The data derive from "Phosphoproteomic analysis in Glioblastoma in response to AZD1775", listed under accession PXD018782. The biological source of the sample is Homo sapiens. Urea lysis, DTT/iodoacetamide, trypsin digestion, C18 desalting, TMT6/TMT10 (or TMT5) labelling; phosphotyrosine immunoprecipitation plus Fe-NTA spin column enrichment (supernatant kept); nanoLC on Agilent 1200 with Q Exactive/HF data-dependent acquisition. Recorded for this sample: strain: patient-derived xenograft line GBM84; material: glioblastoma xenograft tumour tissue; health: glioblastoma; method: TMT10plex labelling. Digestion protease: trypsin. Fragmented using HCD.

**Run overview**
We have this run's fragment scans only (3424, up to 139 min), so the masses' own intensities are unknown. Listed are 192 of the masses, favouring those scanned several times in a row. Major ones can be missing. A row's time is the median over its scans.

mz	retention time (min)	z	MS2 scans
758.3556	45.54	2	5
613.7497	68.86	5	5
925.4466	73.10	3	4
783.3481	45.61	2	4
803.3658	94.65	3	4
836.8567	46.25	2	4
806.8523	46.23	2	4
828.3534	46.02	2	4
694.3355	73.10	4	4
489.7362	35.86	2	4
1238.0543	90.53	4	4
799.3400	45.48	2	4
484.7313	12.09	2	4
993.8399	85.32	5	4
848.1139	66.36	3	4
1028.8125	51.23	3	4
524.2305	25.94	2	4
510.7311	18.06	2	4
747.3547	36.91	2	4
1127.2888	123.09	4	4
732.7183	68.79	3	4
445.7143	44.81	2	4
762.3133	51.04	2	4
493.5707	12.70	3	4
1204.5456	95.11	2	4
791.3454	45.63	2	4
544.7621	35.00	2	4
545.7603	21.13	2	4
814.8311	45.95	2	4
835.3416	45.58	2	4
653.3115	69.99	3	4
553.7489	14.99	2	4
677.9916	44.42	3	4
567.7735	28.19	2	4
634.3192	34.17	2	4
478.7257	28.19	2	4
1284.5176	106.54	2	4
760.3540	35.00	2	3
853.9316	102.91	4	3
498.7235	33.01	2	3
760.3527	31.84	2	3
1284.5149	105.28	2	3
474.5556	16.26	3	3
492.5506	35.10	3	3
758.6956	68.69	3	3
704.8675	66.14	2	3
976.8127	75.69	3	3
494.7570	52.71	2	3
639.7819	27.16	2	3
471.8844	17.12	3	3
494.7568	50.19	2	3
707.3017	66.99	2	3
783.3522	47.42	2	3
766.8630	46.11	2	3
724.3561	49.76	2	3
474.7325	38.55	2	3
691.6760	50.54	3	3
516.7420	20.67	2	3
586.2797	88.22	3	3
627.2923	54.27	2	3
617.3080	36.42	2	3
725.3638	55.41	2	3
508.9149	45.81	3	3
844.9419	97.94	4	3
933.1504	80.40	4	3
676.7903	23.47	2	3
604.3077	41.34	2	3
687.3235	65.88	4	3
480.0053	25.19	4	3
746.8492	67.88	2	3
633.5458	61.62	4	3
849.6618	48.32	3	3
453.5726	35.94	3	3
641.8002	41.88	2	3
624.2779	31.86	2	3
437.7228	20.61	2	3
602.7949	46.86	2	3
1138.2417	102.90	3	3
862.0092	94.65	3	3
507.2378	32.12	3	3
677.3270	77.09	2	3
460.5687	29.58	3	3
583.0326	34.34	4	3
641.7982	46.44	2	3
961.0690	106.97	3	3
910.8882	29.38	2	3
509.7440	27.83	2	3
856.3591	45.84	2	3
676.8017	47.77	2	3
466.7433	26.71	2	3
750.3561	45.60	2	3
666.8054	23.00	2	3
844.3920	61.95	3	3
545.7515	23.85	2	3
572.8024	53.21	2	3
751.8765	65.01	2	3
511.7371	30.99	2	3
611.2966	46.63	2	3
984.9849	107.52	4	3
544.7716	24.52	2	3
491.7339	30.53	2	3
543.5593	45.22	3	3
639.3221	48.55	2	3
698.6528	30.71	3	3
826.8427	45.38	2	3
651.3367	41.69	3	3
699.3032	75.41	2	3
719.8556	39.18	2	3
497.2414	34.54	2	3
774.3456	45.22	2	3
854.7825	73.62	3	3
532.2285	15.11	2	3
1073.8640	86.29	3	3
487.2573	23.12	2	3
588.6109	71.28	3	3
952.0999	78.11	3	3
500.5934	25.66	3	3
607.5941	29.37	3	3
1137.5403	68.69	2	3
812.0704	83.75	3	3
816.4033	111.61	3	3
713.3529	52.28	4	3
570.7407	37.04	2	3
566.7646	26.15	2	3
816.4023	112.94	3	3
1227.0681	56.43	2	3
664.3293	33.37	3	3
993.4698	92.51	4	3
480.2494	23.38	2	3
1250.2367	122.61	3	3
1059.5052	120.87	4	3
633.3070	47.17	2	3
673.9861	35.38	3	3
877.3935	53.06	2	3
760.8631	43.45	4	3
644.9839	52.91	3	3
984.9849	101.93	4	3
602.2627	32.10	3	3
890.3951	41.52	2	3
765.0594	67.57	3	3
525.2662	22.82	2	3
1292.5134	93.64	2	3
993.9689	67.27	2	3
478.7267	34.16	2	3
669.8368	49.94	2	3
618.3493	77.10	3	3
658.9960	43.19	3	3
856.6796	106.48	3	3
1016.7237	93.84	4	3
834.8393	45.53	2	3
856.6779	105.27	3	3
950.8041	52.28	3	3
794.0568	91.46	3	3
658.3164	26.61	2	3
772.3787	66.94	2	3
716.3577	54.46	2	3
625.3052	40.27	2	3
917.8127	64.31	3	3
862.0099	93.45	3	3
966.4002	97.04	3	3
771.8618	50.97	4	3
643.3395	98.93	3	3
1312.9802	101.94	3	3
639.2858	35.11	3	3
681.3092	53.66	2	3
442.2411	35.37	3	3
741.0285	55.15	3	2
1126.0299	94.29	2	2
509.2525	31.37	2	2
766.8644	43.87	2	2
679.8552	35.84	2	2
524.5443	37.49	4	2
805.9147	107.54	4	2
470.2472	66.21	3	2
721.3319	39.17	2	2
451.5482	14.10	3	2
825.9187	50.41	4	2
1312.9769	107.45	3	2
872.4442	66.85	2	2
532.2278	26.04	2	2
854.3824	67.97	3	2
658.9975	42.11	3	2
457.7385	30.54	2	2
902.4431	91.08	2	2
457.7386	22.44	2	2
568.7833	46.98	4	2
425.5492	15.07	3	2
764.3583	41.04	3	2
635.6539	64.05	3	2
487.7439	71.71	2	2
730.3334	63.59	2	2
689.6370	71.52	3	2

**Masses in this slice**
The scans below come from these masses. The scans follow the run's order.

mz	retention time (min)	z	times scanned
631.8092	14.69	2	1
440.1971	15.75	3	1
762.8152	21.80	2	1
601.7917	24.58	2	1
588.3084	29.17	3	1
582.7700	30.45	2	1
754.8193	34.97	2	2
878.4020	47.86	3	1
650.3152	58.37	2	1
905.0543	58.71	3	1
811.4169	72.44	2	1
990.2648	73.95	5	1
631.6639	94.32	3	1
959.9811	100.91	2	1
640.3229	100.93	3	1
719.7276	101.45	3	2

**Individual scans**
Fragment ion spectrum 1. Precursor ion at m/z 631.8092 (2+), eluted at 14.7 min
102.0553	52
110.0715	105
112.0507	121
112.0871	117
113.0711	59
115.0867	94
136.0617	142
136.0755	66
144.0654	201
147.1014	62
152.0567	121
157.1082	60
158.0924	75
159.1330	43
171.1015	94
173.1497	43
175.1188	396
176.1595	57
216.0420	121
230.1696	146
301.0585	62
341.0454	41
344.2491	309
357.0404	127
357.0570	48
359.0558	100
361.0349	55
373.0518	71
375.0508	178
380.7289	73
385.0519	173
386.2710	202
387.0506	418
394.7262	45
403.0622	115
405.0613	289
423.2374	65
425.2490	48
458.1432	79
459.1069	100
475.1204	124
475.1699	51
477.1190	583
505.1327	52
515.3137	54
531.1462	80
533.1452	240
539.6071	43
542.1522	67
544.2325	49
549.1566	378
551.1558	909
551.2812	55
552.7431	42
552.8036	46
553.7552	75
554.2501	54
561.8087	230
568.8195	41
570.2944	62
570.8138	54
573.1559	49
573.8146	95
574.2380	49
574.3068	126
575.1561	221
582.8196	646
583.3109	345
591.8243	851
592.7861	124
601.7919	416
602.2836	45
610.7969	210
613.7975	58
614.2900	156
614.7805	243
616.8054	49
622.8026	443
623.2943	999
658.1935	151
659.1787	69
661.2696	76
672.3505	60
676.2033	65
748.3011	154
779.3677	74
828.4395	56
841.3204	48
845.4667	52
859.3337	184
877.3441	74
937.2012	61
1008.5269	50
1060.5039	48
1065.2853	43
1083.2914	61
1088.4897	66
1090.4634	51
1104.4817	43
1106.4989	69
Putative peptide: [+229.1629]-RESSVGY[+79.9663]R (confident)
Matched peaks: 102.0553 [immonium E], 112.0871 [immonium R-NH3], 136.0755 [immonium Y], 157.1082 [y1-H2O], 158.0924 [y1-NH3], 175.1188 [y1], 216.0420 [immonium Y(ph)], 230.1696 [tag ion], 386.2710 [b1], 394.7262 [b5++], 423.2374 [b6++], 458.1432 [y3-NH3], 475.1699 [y3], 515.3137 [b2], 574.2380 [y4], 582.8196 [parent-H3PO4++], 622.8026 [parent-H2O++], 623.2943 [parent-NH3++], 661.2696 [y5], 672.3505 [b4-NH3], 748.3011 [y6], 828.4395 [b6-NH3], 845.4667 [b6], 859.3337 [y7-H2O], 877.3441 [y7], 1060.5039 [a7], 1088.4897 [b7]

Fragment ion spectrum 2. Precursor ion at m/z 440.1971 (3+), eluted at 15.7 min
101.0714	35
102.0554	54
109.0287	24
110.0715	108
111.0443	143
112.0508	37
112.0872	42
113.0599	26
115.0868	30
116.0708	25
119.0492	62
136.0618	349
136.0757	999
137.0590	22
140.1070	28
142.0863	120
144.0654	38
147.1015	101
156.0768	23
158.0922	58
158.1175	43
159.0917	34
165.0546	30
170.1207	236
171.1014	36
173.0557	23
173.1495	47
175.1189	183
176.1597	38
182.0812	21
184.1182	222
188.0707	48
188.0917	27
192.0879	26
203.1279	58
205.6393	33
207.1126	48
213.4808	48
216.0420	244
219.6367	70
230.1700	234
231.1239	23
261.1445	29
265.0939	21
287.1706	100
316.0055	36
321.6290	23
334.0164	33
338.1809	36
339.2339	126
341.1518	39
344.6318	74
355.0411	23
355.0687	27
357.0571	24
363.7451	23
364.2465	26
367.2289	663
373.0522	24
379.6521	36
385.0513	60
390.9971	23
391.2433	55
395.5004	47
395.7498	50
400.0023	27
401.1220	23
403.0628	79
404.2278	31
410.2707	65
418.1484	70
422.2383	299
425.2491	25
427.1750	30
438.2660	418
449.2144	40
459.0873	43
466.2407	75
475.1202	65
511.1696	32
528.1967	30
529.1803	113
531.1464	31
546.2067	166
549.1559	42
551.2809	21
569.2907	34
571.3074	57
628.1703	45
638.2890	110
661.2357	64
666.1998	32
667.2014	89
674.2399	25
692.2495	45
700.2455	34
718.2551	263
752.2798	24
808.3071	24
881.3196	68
Putative peptide: [+229.1629]-HAYGDQY[+79.9663]R (confident)
Matched peaks: 101.0714 [immonium Q], 110.0715 [immonium H], 112.0872 [immonium R-NH3], 136.0757 [immonium Y], 158.0922 [y1-NH3], 173.0557 [int(GD)], 175.1189 [y1], 184.1182 [b1++], 216.0420 [immonium Y(ph)], 219.6367 [b2++], 230.1700 [tag ion], 265.0939 [y3-NH3++], 339.2339 [a1], 367.2289 [b1], 401.1220 [y2-NH3], 410.2707 [a2], 418.1484 [y2], 438.2660 [b2], 528.1967 [y3-H2O], 529.1803 [y3-NH3], 546.2067 [y3], 661.2357 [y4], 700.2455 [y5-H2O], 718.2551 [y5], 881.3196 [y6]

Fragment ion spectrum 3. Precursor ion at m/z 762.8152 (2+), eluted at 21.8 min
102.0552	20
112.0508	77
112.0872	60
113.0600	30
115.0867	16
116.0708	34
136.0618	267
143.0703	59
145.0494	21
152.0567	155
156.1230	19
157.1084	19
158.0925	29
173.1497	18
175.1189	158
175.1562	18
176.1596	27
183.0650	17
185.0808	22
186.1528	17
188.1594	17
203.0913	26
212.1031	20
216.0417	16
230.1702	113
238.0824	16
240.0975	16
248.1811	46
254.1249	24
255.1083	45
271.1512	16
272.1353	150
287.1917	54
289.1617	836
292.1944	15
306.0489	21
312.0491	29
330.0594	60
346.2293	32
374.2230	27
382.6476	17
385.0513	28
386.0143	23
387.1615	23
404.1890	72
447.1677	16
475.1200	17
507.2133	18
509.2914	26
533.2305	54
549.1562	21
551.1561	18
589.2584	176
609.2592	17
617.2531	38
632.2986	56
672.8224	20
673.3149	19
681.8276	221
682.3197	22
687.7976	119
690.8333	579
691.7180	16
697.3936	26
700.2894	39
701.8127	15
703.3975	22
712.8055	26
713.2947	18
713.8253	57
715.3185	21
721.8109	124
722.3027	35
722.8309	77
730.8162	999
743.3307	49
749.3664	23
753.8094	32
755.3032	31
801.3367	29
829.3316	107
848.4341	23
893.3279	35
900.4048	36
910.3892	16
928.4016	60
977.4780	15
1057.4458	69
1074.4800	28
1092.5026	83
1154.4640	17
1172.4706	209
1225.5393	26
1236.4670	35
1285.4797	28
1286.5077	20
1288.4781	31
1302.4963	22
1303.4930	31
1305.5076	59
Putative peptide: [+229.1629]-GSY[+79.9663]M[+15.9949]EVEDNR (confident)
Matched peaks: 102.0552 [immonium E], 112.0872 [immonium R-NH3], 157.1084 [y1-H2O], 158.0925 [y1-NH3], 175.1189 [y1], 216.0417 [immonium Y(ph)], 230.1702 [tag ion], 271.1512 [y2-H2O], 272.1353 [y2-NH3], 287.1917 [b1], 289.1617 [y2], 346.2293 [a2], 374.2230 [b2], 387.1615 [y3-NH3], 404.1890 [y3], 533.2305 [y4], 589.2584 [a3], 617.2531 [b3], 632.2986 [y5], 700.2894 [b4-CH4SO], 713.8253 [parent-H3PO4++], 730.8162 [parent-CH4SO++], 743.3307 [y6-H2O], 753.8094 [parent-H2O++], 829.3316 [b5-CH4SO], 893.3279 [b5], 928.4016 [b6-CH4SO], 1057.4458 [b7-CH4SO], 1172.4706 [b8-CH4SO], 1236.4670 [b8], 1286.5077 [b9-CH4SO]

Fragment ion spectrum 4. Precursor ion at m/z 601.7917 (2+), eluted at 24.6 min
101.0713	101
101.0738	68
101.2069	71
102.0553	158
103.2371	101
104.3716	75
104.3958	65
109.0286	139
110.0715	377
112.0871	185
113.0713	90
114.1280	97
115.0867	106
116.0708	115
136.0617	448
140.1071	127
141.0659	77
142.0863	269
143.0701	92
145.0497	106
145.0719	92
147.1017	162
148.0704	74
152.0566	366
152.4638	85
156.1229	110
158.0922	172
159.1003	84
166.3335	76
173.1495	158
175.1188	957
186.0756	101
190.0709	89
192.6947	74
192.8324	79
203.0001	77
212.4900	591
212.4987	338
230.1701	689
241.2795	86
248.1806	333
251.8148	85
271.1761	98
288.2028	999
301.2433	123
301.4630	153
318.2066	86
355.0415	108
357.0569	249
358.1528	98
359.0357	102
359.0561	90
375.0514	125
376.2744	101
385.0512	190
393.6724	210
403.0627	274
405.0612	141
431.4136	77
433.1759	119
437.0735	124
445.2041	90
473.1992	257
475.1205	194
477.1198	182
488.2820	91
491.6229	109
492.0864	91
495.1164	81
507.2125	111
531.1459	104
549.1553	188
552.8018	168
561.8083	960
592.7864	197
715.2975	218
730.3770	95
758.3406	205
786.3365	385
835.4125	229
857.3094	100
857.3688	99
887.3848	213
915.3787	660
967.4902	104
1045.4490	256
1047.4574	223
Putative peptide: [+229.1629]-Y[+79.9663]QNAELR (confident)
Matched peaks: 101.0713 [immonium Q], 102.0553 [immonium E], 112.0871 [immonium R-NH3], 158.0922 [y1-NH3], 175.1188 [y1], 230.1701 [tag ion], 271.1761 [y2-NH3], 288.2028 [y2], 445.2041 [a1], 473.1992 [b1], 488.2820 [y4], 552.8018 [parent-H3PO4++], 592.7864 [parent-H2O++], 715.2975 [b3], 730.3770 [y6], 758.3406 [a4], 786.3365 [b4], 887.3848 [a5], 915.3787 [b5]

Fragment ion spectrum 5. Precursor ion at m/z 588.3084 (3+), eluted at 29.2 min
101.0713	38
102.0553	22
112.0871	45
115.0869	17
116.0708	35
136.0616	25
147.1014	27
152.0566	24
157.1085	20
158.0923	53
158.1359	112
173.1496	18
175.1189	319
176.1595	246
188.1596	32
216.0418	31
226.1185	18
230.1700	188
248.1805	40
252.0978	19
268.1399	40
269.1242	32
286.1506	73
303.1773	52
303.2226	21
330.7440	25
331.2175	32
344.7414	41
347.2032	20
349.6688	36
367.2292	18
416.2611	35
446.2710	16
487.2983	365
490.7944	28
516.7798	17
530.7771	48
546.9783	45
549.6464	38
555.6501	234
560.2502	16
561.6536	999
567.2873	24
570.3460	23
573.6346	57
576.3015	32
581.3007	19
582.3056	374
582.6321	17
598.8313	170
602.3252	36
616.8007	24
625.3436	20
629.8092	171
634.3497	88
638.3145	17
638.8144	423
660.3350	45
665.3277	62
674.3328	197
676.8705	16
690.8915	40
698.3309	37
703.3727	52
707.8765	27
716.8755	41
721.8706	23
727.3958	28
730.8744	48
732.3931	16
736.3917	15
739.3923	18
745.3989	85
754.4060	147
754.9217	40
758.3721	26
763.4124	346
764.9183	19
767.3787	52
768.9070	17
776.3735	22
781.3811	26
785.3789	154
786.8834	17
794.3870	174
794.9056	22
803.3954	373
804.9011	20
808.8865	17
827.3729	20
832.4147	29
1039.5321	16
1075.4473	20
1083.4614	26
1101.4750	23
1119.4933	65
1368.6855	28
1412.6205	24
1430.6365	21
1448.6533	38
Putative peptide: [+229.1629]-TK[+229.1629]Y[+79.9663]ETDAIQR (confident)
Matched peaks: 101.0713 [immonium Q], 102.0553 [immonium E], 112.0871 [immonium R-NH3], 157.1085 [y1-H2O], 158.0923 [y1-NH3], 175.1189 [y1], 216.0418 [immonium Y(ph)], 230.1700 [tag ion], 286.1506 [y2-NH3], 303.1773 [y2], 303.2226 [a1], 331.2175 [b1], 344.7414 [b2++], 416.2611 [y3], 487.2983 [y4], 530.7771 [b4++], 555.6501 [parent-H3PO4+++], 581.3007 [b5++], 582.3056 [parent-H2O+++], 582.6321 [parent-NH3+++], 602.3252 [y5], 629.8092 [b6-H2O++], 638.8144 [b6++], 665.3277 [b7-H2O++], 674.3328 [b7++], 703.3727 [y6], 721.8706 [b8-H2O++], 730.8744 [b8++], 794.9056 [b9++], 832.4147 [y7], 1075.4473 [y8]

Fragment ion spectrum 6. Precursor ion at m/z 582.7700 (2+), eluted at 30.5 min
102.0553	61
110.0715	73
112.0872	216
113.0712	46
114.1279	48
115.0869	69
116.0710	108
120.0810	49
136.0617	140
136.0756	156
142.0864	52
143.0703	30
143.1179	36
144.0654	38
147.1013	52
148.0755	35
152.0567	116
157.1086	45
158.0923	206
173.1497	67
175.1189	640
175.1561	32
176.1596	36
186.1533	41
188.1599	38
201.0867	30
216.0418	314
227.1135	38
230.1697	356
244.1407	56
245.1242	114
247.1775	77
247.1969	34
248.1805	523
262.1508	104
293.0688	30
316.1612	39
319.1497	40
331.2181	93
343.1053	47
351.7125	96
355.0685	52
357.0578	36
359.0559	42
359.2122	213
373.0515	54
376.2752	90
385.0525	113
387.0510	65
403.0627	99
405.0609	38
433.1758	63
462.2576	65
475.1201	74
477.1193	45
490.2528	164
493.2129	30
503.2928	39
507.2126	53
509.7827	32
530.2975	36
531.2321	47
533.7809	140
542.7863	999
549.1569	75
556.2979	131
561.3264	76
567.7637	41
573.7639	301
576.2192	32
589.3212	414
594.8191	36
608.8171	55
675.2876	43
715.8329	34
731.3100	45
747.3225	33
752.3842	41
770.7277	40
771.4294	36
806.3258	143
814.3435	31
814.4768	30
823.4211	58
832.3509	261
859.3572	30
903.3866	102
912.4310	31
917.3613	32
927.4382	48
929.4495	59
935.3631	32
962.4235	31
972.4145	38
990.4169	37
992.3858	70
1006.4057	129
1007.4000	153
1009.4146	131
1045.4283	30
Putative peptide: [+229.1629]-EMVY[+79.9663]ASR (confident)
Matched peaks: 102.0553 [immonium E], 112.0872 [immonium R-NH3], 136.0756 [immonium Y], 157.1086 [y1-H2O], 158.0923 [y1-NH3], 175.1189 [y1], 216.0418 [immonium Y(ph)], 230.1697 [tag ion], 244.1407 [y2-H2O], 245.1242 [y2-NH3], 262.1508 [y2], 316.1612 [y3-NH3], 331.2181 [a1], 359.2122 [b1], 462.2576 [a2], 490.2528 [b2], 533.7809 [parent-H3PO4++], 561.3264 [a3], 573.7639 [parent-H2O++], 576.2192 [y4], 589.3212 [b3], 675.2876 [y5], 806.3258 [y6], 814.3435 [b4-H2O], 832.3509 [b4], 903.3866 [b5], 962.4235 [a6], 972.4145 [b6-H2O], 990.4169 [b6]

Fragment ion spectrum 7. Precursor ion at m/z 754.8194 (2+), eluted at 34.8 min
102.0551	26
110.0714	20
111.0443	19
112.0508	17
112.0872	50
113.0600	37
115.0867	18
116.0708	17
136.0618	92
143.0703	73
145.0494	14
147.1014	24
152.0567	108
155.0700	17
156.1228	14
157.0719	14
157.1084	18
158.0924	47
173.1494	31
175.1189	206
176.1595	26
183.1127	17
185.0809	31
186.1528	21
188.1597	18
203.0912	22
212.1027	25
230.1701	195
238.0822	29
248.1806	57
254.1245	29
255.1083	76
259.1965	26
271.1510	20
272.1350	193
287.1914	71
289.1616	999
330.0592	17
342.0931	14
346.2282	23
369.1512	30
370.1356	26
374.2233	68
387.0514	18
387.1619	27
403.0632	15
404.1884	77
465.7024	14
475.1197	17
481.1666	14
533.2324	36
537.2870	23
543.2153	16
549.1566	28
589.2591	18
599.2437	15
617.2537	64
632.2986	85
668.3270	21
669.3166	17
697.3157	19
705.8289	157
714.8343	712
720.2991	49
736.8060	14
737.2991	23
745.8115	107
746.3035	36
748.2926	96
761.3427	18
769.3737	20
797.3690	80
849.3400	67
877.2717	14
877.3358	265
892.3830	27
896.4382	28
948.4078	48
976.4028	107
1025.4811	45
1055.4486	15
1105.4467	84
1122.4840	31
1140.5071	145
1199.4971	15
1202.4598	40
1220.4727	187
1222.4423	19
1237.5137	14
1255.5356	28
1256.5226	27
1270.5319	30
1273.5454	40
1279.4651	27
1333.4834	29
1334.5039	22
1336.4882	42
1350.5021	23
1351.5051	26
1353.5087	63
Relative to scan 3, the neutral mass is about 15.99 Da lighter. Recurring here: that scan's b1, b2, b3, y1, y2, y3, y4 and y5. Shifted by that mass: that scan's b5 to 877.3358, b8 to 1220.4727.
Putative peptide: [+229.1629]-GSY[+79.9663]MEVEDNR (confident)
Matched peaks: 102.0551 [immonium E], 112.0872 [immonium R-NH3], 157.1084 [y1-H2O], 158.0924 [y1-NH3], 175.1189 [y1], 230.1701 [tag ion], 259.1965 [a1], 271.1510 [y2-H2O], 272.1350 [y2-NH3], 287.1914 [b1], 289.1616 [y2], 346.2282 [a2], 374.2233 [b2], 387.1619 [y3-NH3], 404.1884 [y3], 533.2324 [y4], 589.2591 [a3], 599.2437 [b3-H2O], 617.2537 [b3], 632.2986 [y5], 705.8289 [parent-H3PO4++], 720.2991 [a4], 745.8115 [parent-H2O++], 746.3035 [parent-NH3++], 748.2926 [b4], 761.3427 [y6], 849.3400 [a5], 877.3358 [b5], 892.3830 [y7], 948.4078 [a6], 976.4028 [b6], 1105.4467 [b7], 1202.4598 [b8-H2O], 1220.4727 [b8], 1222.4423 [y9], 1334.5039 [b9]

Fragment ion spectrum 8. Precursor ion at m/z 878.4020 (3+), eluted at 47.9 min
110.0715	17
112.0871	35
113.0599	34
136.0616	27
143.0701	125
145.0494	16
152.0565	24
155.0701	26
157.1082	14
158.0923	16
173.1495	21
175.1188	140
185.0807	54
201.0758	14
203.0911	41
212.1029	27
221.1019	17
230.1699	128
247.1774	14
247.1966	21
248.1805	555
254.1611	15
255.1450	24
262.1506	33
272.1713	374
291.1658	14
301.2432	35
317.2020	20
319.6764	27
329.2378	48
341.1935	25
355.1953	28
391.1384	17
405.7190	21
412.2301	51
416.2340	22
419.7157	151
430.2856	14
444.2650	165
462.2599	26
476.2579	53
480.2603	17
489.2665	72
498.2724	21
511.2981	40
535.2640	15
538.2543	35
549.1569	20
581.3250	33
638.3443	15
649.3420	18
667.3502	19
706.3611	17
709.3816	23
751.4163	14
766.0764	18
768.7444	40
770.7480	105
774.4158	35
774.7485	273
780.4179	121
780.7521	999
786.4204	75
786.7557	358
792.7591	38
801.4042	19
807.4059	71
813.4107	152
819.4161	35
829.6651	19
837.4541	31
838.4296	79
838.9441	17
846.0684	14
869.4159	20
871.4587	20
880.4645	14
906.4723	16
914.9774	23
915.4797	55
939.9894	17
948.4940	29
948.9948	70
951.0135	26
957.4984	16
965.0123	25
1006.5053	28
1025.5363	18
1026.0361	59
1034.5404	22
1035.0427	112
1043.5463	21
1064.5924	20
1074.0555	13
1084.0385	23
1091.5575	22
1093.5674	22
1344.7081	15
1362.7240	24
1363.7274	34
Putative peptide: [+229.1629]-VDHGAEIITQS[+79.9663]PGRSS[+79.9663]VAS[+79.9663]PR (tentative); or [+229.1629]-VDHGAEIITQS[+79.9663]PGRS[+79.9663]SVAS[+79.9663]PR (doubtful); or [+229.1629]-VDHGAEIIT[+79.9663]QSPGRSS[+79.9663]VAS[+79.9663]PR (doubtful)
Localization is not certain.
Matched peaks, assuming the first: 110.0715 [immonium H], 112.0871 [immonium R-NH3], 157.1082 [y1-H2O], 158.0923 [y1-NH3], 175.1188 [y1], 230.1699 [tag ion], 254.1611 [y2-H2O], 255.1450 [y2-NH3], 272.1713 [y2], 291.1658 [b3++], 301.2432 [a1], 319.6764 [b4++], 329.2378 [b1], 341.1935 [y3-H3PO4], 355.1953 [b5++], 412.2301 [y4-H3PO4], 419.7157 [b6++], 444.2650 [b2], 476.2579 [b7++], 511.2981 [y5-H3PO4], 538.2543 [y10-H3PO4++], 581.3250 [b3], 638.3443 [b4], 709.3816 [b5], 838.4296 [b6], 880.4645 [b15-H3PO4++], 1064.5924 [b8], 1362.7240 [b11-H3PO4], 1363.7274 [b11-H3PO4 iso1]

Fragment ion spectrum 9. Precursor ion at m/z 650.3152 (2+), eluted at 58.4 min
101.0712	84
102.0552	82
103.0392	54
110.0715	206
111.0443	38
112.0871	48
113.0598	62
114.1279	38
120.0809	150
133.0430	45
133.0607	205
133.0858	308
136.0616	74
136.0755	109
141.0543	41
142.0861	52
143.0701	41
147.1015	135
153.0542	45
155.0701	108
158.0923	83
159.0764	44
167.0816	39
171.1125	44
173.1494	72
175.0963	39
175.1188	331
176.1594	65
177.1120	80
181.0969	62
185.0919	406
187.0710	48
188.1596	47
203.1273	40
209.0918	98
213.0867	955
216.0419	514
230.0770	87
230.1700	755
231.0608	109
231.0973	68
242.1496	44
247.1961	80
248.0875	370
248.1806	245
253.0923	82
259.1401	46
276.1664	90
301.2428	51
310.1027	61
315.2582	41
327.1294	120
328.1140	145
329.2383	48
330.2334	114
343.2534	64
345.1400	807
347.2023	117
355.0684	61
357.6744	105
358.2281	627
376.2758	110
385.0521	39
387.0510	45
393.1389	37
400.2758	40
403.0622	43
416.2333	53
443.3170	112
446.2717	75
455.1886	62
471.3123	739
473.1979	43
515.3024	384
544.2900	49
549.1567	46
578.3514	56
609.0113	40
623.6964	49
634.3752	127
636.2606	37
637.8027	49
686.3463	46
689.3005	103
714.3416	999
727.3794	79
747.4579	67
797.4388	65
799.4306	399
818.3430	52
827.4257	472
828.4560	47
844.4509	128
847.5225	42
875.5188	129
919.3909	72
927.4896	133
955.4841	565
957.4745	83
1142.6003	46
Putative peptide: [+229.1629]-QIY[+79.9663]IQPDN (confident)
Matched peaks: 101.0712 [immonium Q], 133.0607 [y1], 136.0755 [immonium Y], 216.0419 [immonium Y(ph)], 230.0770 [y2-H2O], 230.1700 [tag ion], 231.0608 [y2-NH3], 248.0875 [y2], 327.1294 [y3-H2O], 328.1140 [y3-NH3], 330.2334 [a1], 345.1400 [y3], 358.2281 [b1], 443.3170 [a2], 455.1886 [y4-H2O], 471.3123 [b2], 473.1979 [y4], 686.3463 [a3], 714.3416 [b3], 799.4306 [a4], 827.4257 [b4], 927.4896 [a5], 955.4841 [b5]

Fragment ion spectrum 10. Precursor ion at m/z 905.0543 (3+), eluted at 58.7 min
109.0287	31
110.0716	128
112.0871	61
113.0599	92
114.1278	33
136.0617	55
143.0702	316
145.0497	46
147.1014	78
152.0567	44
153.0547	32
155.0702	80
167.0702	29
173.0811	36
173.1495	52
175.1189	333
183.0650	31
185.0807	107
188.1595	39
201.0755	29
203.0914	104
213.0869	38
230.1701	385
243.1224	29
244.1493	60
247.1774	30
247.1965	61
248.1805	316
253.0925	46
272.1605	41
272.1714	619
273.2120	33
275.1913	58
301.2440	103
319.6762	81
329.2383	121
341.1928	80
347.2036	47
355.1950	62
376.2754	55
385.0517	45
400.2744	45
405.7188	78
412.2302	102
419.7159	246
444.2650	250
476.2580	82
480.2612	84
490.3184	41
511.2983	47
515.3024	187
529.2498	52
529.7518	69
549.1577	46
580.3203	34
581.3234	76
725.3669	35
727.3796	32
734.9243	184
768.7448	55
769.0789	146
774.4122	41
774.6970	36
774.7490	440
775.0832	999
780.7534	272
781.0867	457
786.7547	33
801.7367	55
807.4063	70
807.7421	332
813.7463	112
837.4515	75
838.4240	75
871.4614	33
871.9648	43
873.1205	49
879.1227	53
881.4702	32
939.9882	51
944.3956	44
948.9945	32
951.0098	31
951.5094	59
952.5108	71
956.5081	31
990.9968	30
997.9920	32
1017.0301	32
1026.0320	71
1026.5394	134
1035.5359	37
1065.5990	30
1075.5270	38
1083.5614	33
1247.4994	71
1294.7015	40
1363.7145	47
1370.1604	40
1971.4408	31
Putative peptide: [+229.1629]-VDHGAEIITQS[+79.9663]PGRS[+79.9663]S[+79.9663]VAS[+79.9663]PR (tentative); or [+229.1629]-VDHGAEIIT[+79.9663]QS[+79.9663]PGRSS[+79.9663]VAS[+79.9663]PR (doubtful); or [+229.1629]-VDHGAEIIT[+79.9663]QS[+79.9663]PGRS[+79.9663]SVAS[+79.9663]PR (doubtful); or [+229.1629]-VDHGAEIIT[+79.9663]QSPGRS[+79.9663]S[+79.9663]VAS[+79.9663]PR (doubtful)
Localization is not certain.
Matched peaks, assuming the first: 110.0716 [immonium H], 112.0871 [immonium R-NH3], 175.1189 [y1], 230.1701 [tag ion], 272.1714 [y2], 301.2440 [a1], 319.6762 [b4++], 329.2383 [b1], 341.1928 [y3-H3PO4], 355.1950 [b5++], 412.2302 [y4-H3PO4], 419.7159 [b6++], 444.2650 [b2], 476.2580 [b7++], 511.2983 [y5-H3PO4], 581.3234 [b3], 774.7490 [y12++], 838.4240 [b6], 951.5094 [b7], 952.5108 [b7 iso1]

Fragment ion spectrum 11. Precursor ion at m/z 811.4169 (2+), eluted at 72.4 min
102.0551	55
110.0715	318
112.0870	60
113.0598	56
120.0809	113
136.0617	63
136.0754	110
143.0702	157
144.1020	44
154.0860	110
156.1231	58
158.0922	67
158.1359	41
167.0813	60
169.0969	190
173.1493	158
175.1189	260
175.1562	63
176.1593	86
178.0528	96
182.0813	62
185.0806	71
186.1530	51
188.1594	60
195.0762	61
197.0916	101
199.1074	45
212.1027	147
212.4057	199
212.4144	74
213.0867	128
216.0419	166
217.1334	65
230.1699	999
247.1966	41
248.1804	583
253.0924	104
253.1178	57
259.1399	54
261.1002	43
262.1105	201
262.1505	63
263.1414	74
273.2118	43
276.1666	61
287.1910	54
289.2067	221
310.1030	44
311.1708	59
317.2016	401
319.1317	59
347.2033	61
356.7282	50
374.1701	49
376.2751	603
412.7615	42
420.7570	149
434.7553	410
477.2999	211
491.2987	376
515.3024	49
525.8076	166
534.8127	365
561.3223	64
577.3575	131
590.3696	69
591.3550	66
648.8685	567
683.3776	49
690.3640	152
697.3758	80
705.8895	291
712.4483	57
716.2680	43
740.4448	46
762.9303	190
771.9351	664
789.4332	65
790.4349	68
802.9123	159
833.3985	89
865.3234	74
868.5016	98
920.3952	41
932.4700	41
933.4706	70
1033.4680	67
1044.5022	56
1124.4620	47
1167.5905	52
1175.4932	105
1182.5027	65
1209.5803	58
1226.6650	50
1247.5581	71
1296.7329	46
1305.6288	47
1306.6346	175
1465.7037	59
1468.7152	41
Putative peptide: [+229.1629]-SPFEVY[+79.9663]VDK[+229.1629] (confident)
Matched peaks: 102.0551 [immonium E], 120.0809 [immonium F], 136.0754 [immonium Y], 216.0419 [immonium Y(ph)], 230.1699 [tag ion], 289.2067 [a1], 317.2016 [b1], 376.2751 [y1], 491.2987 [y2], 561.3223 [b3], 590.3696 [y3], 690.3640 [b4], 789.4332 [b5], 833.3985 [y4], 932.4700 [y5], 1305.6288 [y8]

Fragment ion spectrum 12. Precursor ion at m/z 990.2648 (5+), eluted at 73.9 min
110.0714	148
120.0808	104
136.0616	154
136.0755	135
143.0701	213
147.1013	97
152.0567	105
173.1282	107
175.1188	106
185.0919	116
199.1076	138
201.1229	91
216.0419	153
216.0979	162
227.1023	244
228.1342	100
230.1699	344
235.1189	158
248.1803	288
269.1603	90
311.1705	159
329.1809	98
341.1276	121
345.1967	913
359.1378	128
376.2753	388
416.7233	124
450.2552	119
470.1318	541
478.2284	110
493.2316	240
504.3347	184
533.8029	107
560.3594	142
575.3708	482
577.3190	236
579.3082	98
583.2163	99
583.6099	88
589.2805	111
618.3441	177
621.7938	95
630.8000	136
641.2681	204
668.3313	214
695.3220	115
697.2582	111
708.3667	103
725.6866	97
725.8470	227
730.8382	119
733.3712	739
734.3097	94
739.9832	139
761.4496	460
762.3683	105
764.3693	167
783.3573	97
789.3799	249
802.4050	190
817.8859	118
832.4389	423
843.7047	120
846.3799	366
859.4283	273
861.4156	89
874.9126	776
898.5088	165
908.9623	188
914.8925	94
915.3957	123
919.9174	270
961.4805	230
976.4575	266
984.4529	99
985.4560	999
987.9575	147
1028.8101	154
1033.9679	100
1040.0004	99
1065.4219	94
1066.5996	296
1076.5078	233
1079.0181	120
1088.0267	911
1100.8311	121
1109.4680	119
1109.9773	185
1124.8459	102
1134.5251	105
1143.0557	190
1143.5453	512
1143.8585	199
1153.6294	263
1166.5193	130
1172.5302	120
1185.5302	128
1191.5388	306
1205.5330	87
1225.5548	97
Putative peptide: [+229.1629]-DPHYQDPHSTAVGNPEY[+79.9663]LNTVQPTC[+57.0215]VNSTFDSPAHWAQK[+229.1629] (fairly confident)
Matched peaks: 110.0714 [immonium H], 120.0808 [immonium F], 136.0755 [immonium Y], 173.1282 [int(TV-CO)], 185.0919 [int(SP)], 199.1076 [int(PT)], 201.1229 [int(TV)], 216.0419 [immonium Y(ph)], 216.0979 [int(NT)], 227.1023 [int(PE)], 228.1342 [int(LN)], 230.1699 [tag ion], 235.1189 [int(PH)], 311.1705 [int(LNT-H2O)], 329.1809 [int(LNT)], 341.1276 [int(PTC[+57.0215]-H2O)], 345.1967 [b1], 359.1378 [int(PTC[+57.0215])], 376.2753 [y1], 470.1318 [int(PEY[+79.9663])], 493.2316 [b6++], 504.3347 [y2], 533.8029 [y7++], 575.3708 [y3], 577.3190 [y8++], 579.3082 [b3], 583.2163 [int(PEY[+79.9663]L)], 583.6099 [b14+++], 641.2681 [int(PHYQD)], 695.3220 [b10-H2O++], 697.2582 [int(PEY[+79.9663]LN)], 708.3667 [y10++], 725.6866 [y17+++], 730.8382 [b11-H2O++], 739.9832 [b17+++], 761.4496 [y4], 789.3799 [b12++], 802.4050 [y12++], 817.8859 [b13++], 859.4283 [y13++], 874.9126 [b14++], 898.5088 [y5], 908.9623 [y14++], 985.4560 [b6], 987.9575 [b16++], 1066.5996 [y7], 1079.0181 [y17-H2O++], 1088.0267 [y17++], 1109.4680 [b17++], 1109.9773 [b17++ iso1], 1143.0557 [y18-H2O++], 1143.5453 [y18-NH3++], 1153.6294 [y8]

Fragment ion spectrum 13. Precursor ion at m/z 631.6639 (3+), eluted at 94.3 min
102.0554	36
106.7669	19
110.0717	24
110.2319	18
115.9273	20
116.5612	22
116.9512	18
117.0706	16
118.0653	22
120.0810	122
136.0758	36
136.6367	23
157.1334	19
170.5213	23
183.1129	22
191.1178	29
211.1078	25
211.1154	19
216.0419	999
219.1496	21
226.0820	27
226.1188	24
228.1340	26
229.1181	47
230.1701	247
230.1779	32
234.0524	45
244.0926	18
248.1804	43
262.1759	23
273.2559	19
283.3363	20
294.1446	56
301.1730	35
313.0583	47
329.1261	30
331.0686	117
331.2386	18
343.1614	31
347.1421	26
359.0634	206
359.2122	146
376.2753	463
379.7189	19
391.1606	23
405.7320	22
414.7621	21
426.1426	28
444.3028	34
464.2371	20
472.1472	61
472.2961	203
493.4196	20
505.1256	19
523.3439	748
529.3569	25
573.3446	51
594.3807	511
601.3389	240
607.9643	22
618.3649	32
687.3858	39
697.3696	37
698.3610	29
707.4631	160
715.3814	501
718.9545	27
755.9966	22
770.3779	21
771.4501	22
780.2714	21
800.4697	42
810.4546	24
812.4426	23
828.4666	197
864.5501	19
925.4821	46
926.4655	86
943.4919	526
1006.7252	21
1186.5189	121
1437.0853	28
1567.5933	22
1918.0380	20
Putative peptide: [+229.1629]-ELENLDY[+79.9663]LAFK[+229.1629] (confident)
Matched peaks: 102.0554 [immonium E], 120.0810 [immonium F], 136.0758 [immonium Y], 216.0419 [immonium Y(ph)], 226.0820 [int(EN-H2O)], 228.1340 [int(NL)], 229.1181 [int(LD)], 230.1701 [tag ion], 244.0926 [int(EN)], 262.1759 [y2++], 331.0686 [int(DY[+79.9663]-CO)], 343.1614 [int(NLD)], 359.0634 [int(DY[+79.9663])], 359.2122 [b1], 376.2753 [y1], 444.3028 [a2], 472.1472 [int(LDY[+79.9663])], 472.2961 [b2], 523.3439 [y2], 573.3446 [a3], 594.3807 [y3], 601.3389 [b3], 687.3858 [a4], 697.3696 [b4-H2O], 698.3610 [b4-NH3], 707.4631 [y4], 715.3814 [b4], 800.4697 [a5], 810.4546 [b5-H2O], 828.4666 [b5], 925.4821 [b6-H2O], 926.4655 [b6-NH3], 943.4919 [b6], 1186.5189 [b7]

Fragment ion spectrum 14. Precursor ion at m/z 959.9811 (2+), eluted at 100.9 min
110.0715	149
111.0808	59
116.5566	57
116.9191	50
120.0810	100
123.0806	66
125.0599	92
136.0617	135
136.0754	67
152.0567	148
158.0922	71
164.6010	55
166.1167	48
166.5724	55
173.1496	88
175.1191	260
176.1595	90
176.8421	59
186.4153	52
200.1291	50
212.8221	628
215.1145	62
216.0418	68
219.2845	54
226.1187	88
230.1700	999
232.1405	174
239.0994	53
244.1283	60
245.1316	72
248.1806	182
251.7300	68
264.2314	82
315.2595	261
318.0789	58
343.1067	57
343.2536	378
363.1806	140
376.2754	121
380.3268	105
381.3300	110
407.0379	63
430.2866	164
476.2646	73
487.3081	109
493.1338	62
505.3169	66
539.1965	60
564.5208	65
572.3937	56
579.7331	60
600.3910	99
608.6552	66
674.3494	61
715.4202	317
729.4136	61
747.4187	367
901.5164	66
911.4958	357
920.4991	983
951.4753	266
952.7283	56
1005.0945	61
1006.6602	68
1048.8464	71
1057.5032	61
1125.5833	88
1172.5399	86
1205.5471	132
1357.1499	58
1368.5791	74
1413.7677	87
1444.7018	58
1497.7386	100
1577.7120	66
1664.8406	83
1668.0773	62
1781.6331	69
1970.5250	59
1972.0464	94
Putative peptide: [+229.1629]-ISGLDY[+79.9663]VDSALLMGR (confident)
Matched peaks: 136.0754 [immonium Y], 158.0922 [y1-NH3], 175.1191 [y1], 215.1145 [y2-NH3], 216.0418 [immonium Y(ph)], 230.1700 [tag ion], 232.1405 [y2], 315.2595 [a1], 343.2536 [b1], 363.1806 [y3], 430.2866 [b2], 476.2646 [y4], 487.3081 [b3], 572.3937 [a4], 600.3910 [b4], 715.4202 [b5], 729.4136 [y7-H2O], 747.4187 [y7], 951.4753 [parent-NH3++], 1172.5399 [b8]

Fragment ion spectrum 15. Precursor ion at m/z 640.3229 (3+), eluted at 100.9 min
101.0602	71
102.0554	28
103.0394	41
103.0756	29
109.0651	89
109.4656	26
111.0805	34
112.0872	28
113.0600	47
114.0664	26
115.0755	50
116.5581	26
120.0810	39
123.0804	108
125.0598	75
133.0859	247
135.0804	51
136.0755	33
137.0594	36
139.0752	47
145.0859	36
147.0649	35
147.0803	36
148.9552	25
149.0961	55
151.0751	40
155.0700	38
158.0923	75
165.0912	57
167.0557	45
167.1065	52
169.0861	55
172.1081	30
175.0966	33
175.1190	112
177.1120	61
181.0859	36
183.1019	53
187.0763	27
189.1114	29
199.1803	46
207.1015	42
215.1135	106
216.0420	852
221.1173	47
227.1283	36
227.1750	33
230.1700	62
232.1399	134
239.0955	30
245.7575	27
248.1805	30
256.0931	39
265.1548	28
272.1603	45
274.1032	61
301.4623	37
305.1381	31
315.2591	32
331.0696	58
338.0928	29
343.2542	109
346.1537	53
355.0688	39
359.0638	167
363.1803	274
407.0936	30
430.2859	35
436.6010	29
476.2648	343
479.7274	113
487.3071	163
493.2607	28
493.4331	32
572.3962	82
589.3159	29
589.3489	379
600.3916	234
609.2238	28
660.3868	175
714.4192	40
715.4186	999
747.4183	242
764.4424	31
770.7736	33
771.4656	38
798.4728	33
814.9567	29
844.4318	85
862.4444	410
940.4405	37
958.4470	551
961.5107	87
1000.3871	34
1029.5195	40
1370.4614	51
Same neutral mass as scan 14, at another charge and at about the same time. Shared peaks include that scan's b3, b4, b5, y1, y2, y3, y4 and y7.
Putative peptide: [+229.1629]-ISGLDY[+79.9663]VDSALLMGR (confident)
Matched peaks: 112.0872 [immonium R-NH3], 136.0755 [immonium Y], 158.0923 [y1-NH3], 175.1190 [y1], 199.1803 [int(LL-CO)], 215.1135 [y2-NH3], 216.0420 [immonium Y(ph)], 227.1750 [int(LL)], 230.1700 [tag ion], 232.1399 [y2], 256.0931 [int(DSA-H2O)], 272.1603 [int(SAL)], 274.1032 [int(DSA)], 315.2591 [a1], 331.0696 [int(DY[+79.9663]-CO)], 343.2542 [b1], 346.1537 [y3-NH3], 359.0638 [int(DY[+79.9663])], 363.1803 [y3], 430.2859 [b2], 476.2648 [y4], 487.3071 [b3], 572.3962 [a4], 589.3489 [y5], 600.3916 [b4], 660.3868 [y6], 715.4186 [b5], 747.4183 [y7], 844.4318 [y8-H2O], 862.4444 [y8], 940.4405 [b6-H2O], 958.4470 [b6], 961.5107 [y9]

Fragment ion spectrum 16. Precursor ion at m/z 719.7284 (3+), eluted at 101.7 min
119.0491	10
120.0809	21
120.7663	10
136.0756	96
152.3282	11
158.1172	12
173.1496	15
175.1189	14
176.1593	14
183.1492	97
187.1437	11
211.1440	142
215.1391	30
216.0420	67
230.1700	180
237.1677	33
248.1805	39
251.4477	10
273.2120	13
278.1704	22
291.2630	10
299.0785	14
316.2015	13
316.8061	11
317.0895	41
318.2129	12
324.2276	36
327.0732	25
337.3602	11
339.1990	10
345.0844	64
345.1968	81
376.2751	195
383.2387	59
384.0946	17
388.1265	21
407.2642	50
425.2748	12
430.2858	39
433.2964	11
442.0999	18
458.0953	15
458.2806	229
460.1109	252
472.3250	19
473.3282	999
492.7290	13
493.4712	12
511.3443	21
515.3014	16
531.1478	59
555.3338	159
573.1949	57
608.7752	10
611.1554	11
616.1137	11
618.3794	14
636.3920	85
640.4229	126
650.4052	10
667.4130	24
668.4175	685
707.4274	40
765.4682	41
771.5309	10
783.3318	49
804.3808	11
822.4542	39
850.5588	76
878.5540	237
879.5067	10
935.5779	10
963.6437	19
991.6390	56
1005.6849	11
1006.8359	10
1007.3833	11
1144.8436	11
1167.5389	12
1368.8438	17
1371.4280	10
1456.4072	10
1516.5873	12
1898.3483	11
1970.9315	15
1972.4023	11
Putative peptide: [+229.1629]-DLPIPLITY[+79.9663]DAYPK[+229.1629] (fairly confident); or [+229.1629]-DLPIPLIT[+79.9663]YDAYPK[+229.1629] (doubtful)
Localization is not certain.
Matched peaks, assuming the first: 136.0756 [immonium Y], 183.1492 [int(LP-CO)], 187.1437 [int(IT-CO)], 211.1440 [int(LP)], 215.1391 [int(IT)], 216.0420 [immonium Y(ph)], 230.1700 [tag ion], 237.1677 [y2++], 317.0895 [int(TY[+79.9663]-CO)], 324.2276 [int(LPI)], 327.0732 [int(TY[+79.9663]-H2O)], 345.0844 [int(TY[+79.9663])], 345.1968 [b1], 376.2751 [y1], 425.2748 [int(PLIT)], 430.2858 [a2], 442.0999 [int(TY[+79.9663]D-H2O)], 458.2806 [b2], 460.1109 [int(TY[+79.9663]D)], 473.3282 [y2], 531.1478 [int(TY[+79.9663]DA)], 555.3338 [b3], 573.1949 [int(ITY[+79.9663]D)], 618.3794 [y3-H2O], 636.3920 [y3], 640.4229 [a4], 650.4052 [b4-H2O], 668.4175 [b4], 707.4274 [y4], 765.4682 [b5], 783.3318 [int(PLITY[+79.9663]D)], 822.4542 [y5], 850.5588 [a6], 878.5540 [b6], 963.6437 [a7], 991.6390 [b7]

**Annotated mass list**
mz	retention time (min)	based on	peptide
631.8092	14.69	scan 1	[+229.1629]-RESSVGY[+79.9663]R
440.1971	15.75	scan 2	[+229.1629]-HAYGDQY[+79.9663]R
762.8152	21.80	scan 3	[+229.1629]-GSY[+79.9663]M[+15.9949]EVEDNR
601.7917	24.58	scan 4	[+229.1629]-Y[+79.9663]QNAELR
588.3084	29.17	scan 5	[+229.1629]-TK[+229.1629]Y[+79.9663]ETDAIQR
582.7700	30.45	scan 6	[+229.1629]-EMVY[+79.9663]ASR
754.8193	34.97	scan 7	[+229.1629]-GSY[+79.9663]MEVEDNR
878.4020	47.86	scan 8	[+229.1629]-VDHGAEIITQS[+79.9663]PGRSS[+79.9663]VAS[+79.9663]PR (uncertain)
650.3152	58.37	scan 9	[+229.1629]-QIY[+79.9663]IQPDN
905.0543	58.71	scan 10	[+229.1629]-VDHGAEIITQS[+79.9663]PGRS[+79.9663]S[+79.9663]VAS[+79.9663]PR (only a guess)
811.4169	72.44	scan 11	[+229.1629]-SPFEVY[+79.9663]VDK[+229.1629]
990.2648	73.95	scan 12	[+229.1629]-DPHYQDPHSTAVGNPEY[+79.9663]LNTVQPTC[+57.0215]VNSTFDSPAHWAQK[+229.1629]
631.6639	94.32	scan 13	[+229.1629]-ELENLDY[+79.9663]LAFK[+229.1629]
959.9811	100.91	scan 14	[+229.1629]-ISGLDY[+79.9663]VDSALLMGR
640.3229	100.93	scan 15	[+229.1629]-ISGLDY[+79.9663]VDSALLMGR
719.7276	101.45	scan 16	[+229.1629]-DLPIPLITY[+79.9663]DAYPK[+229.1629] (site uncertain)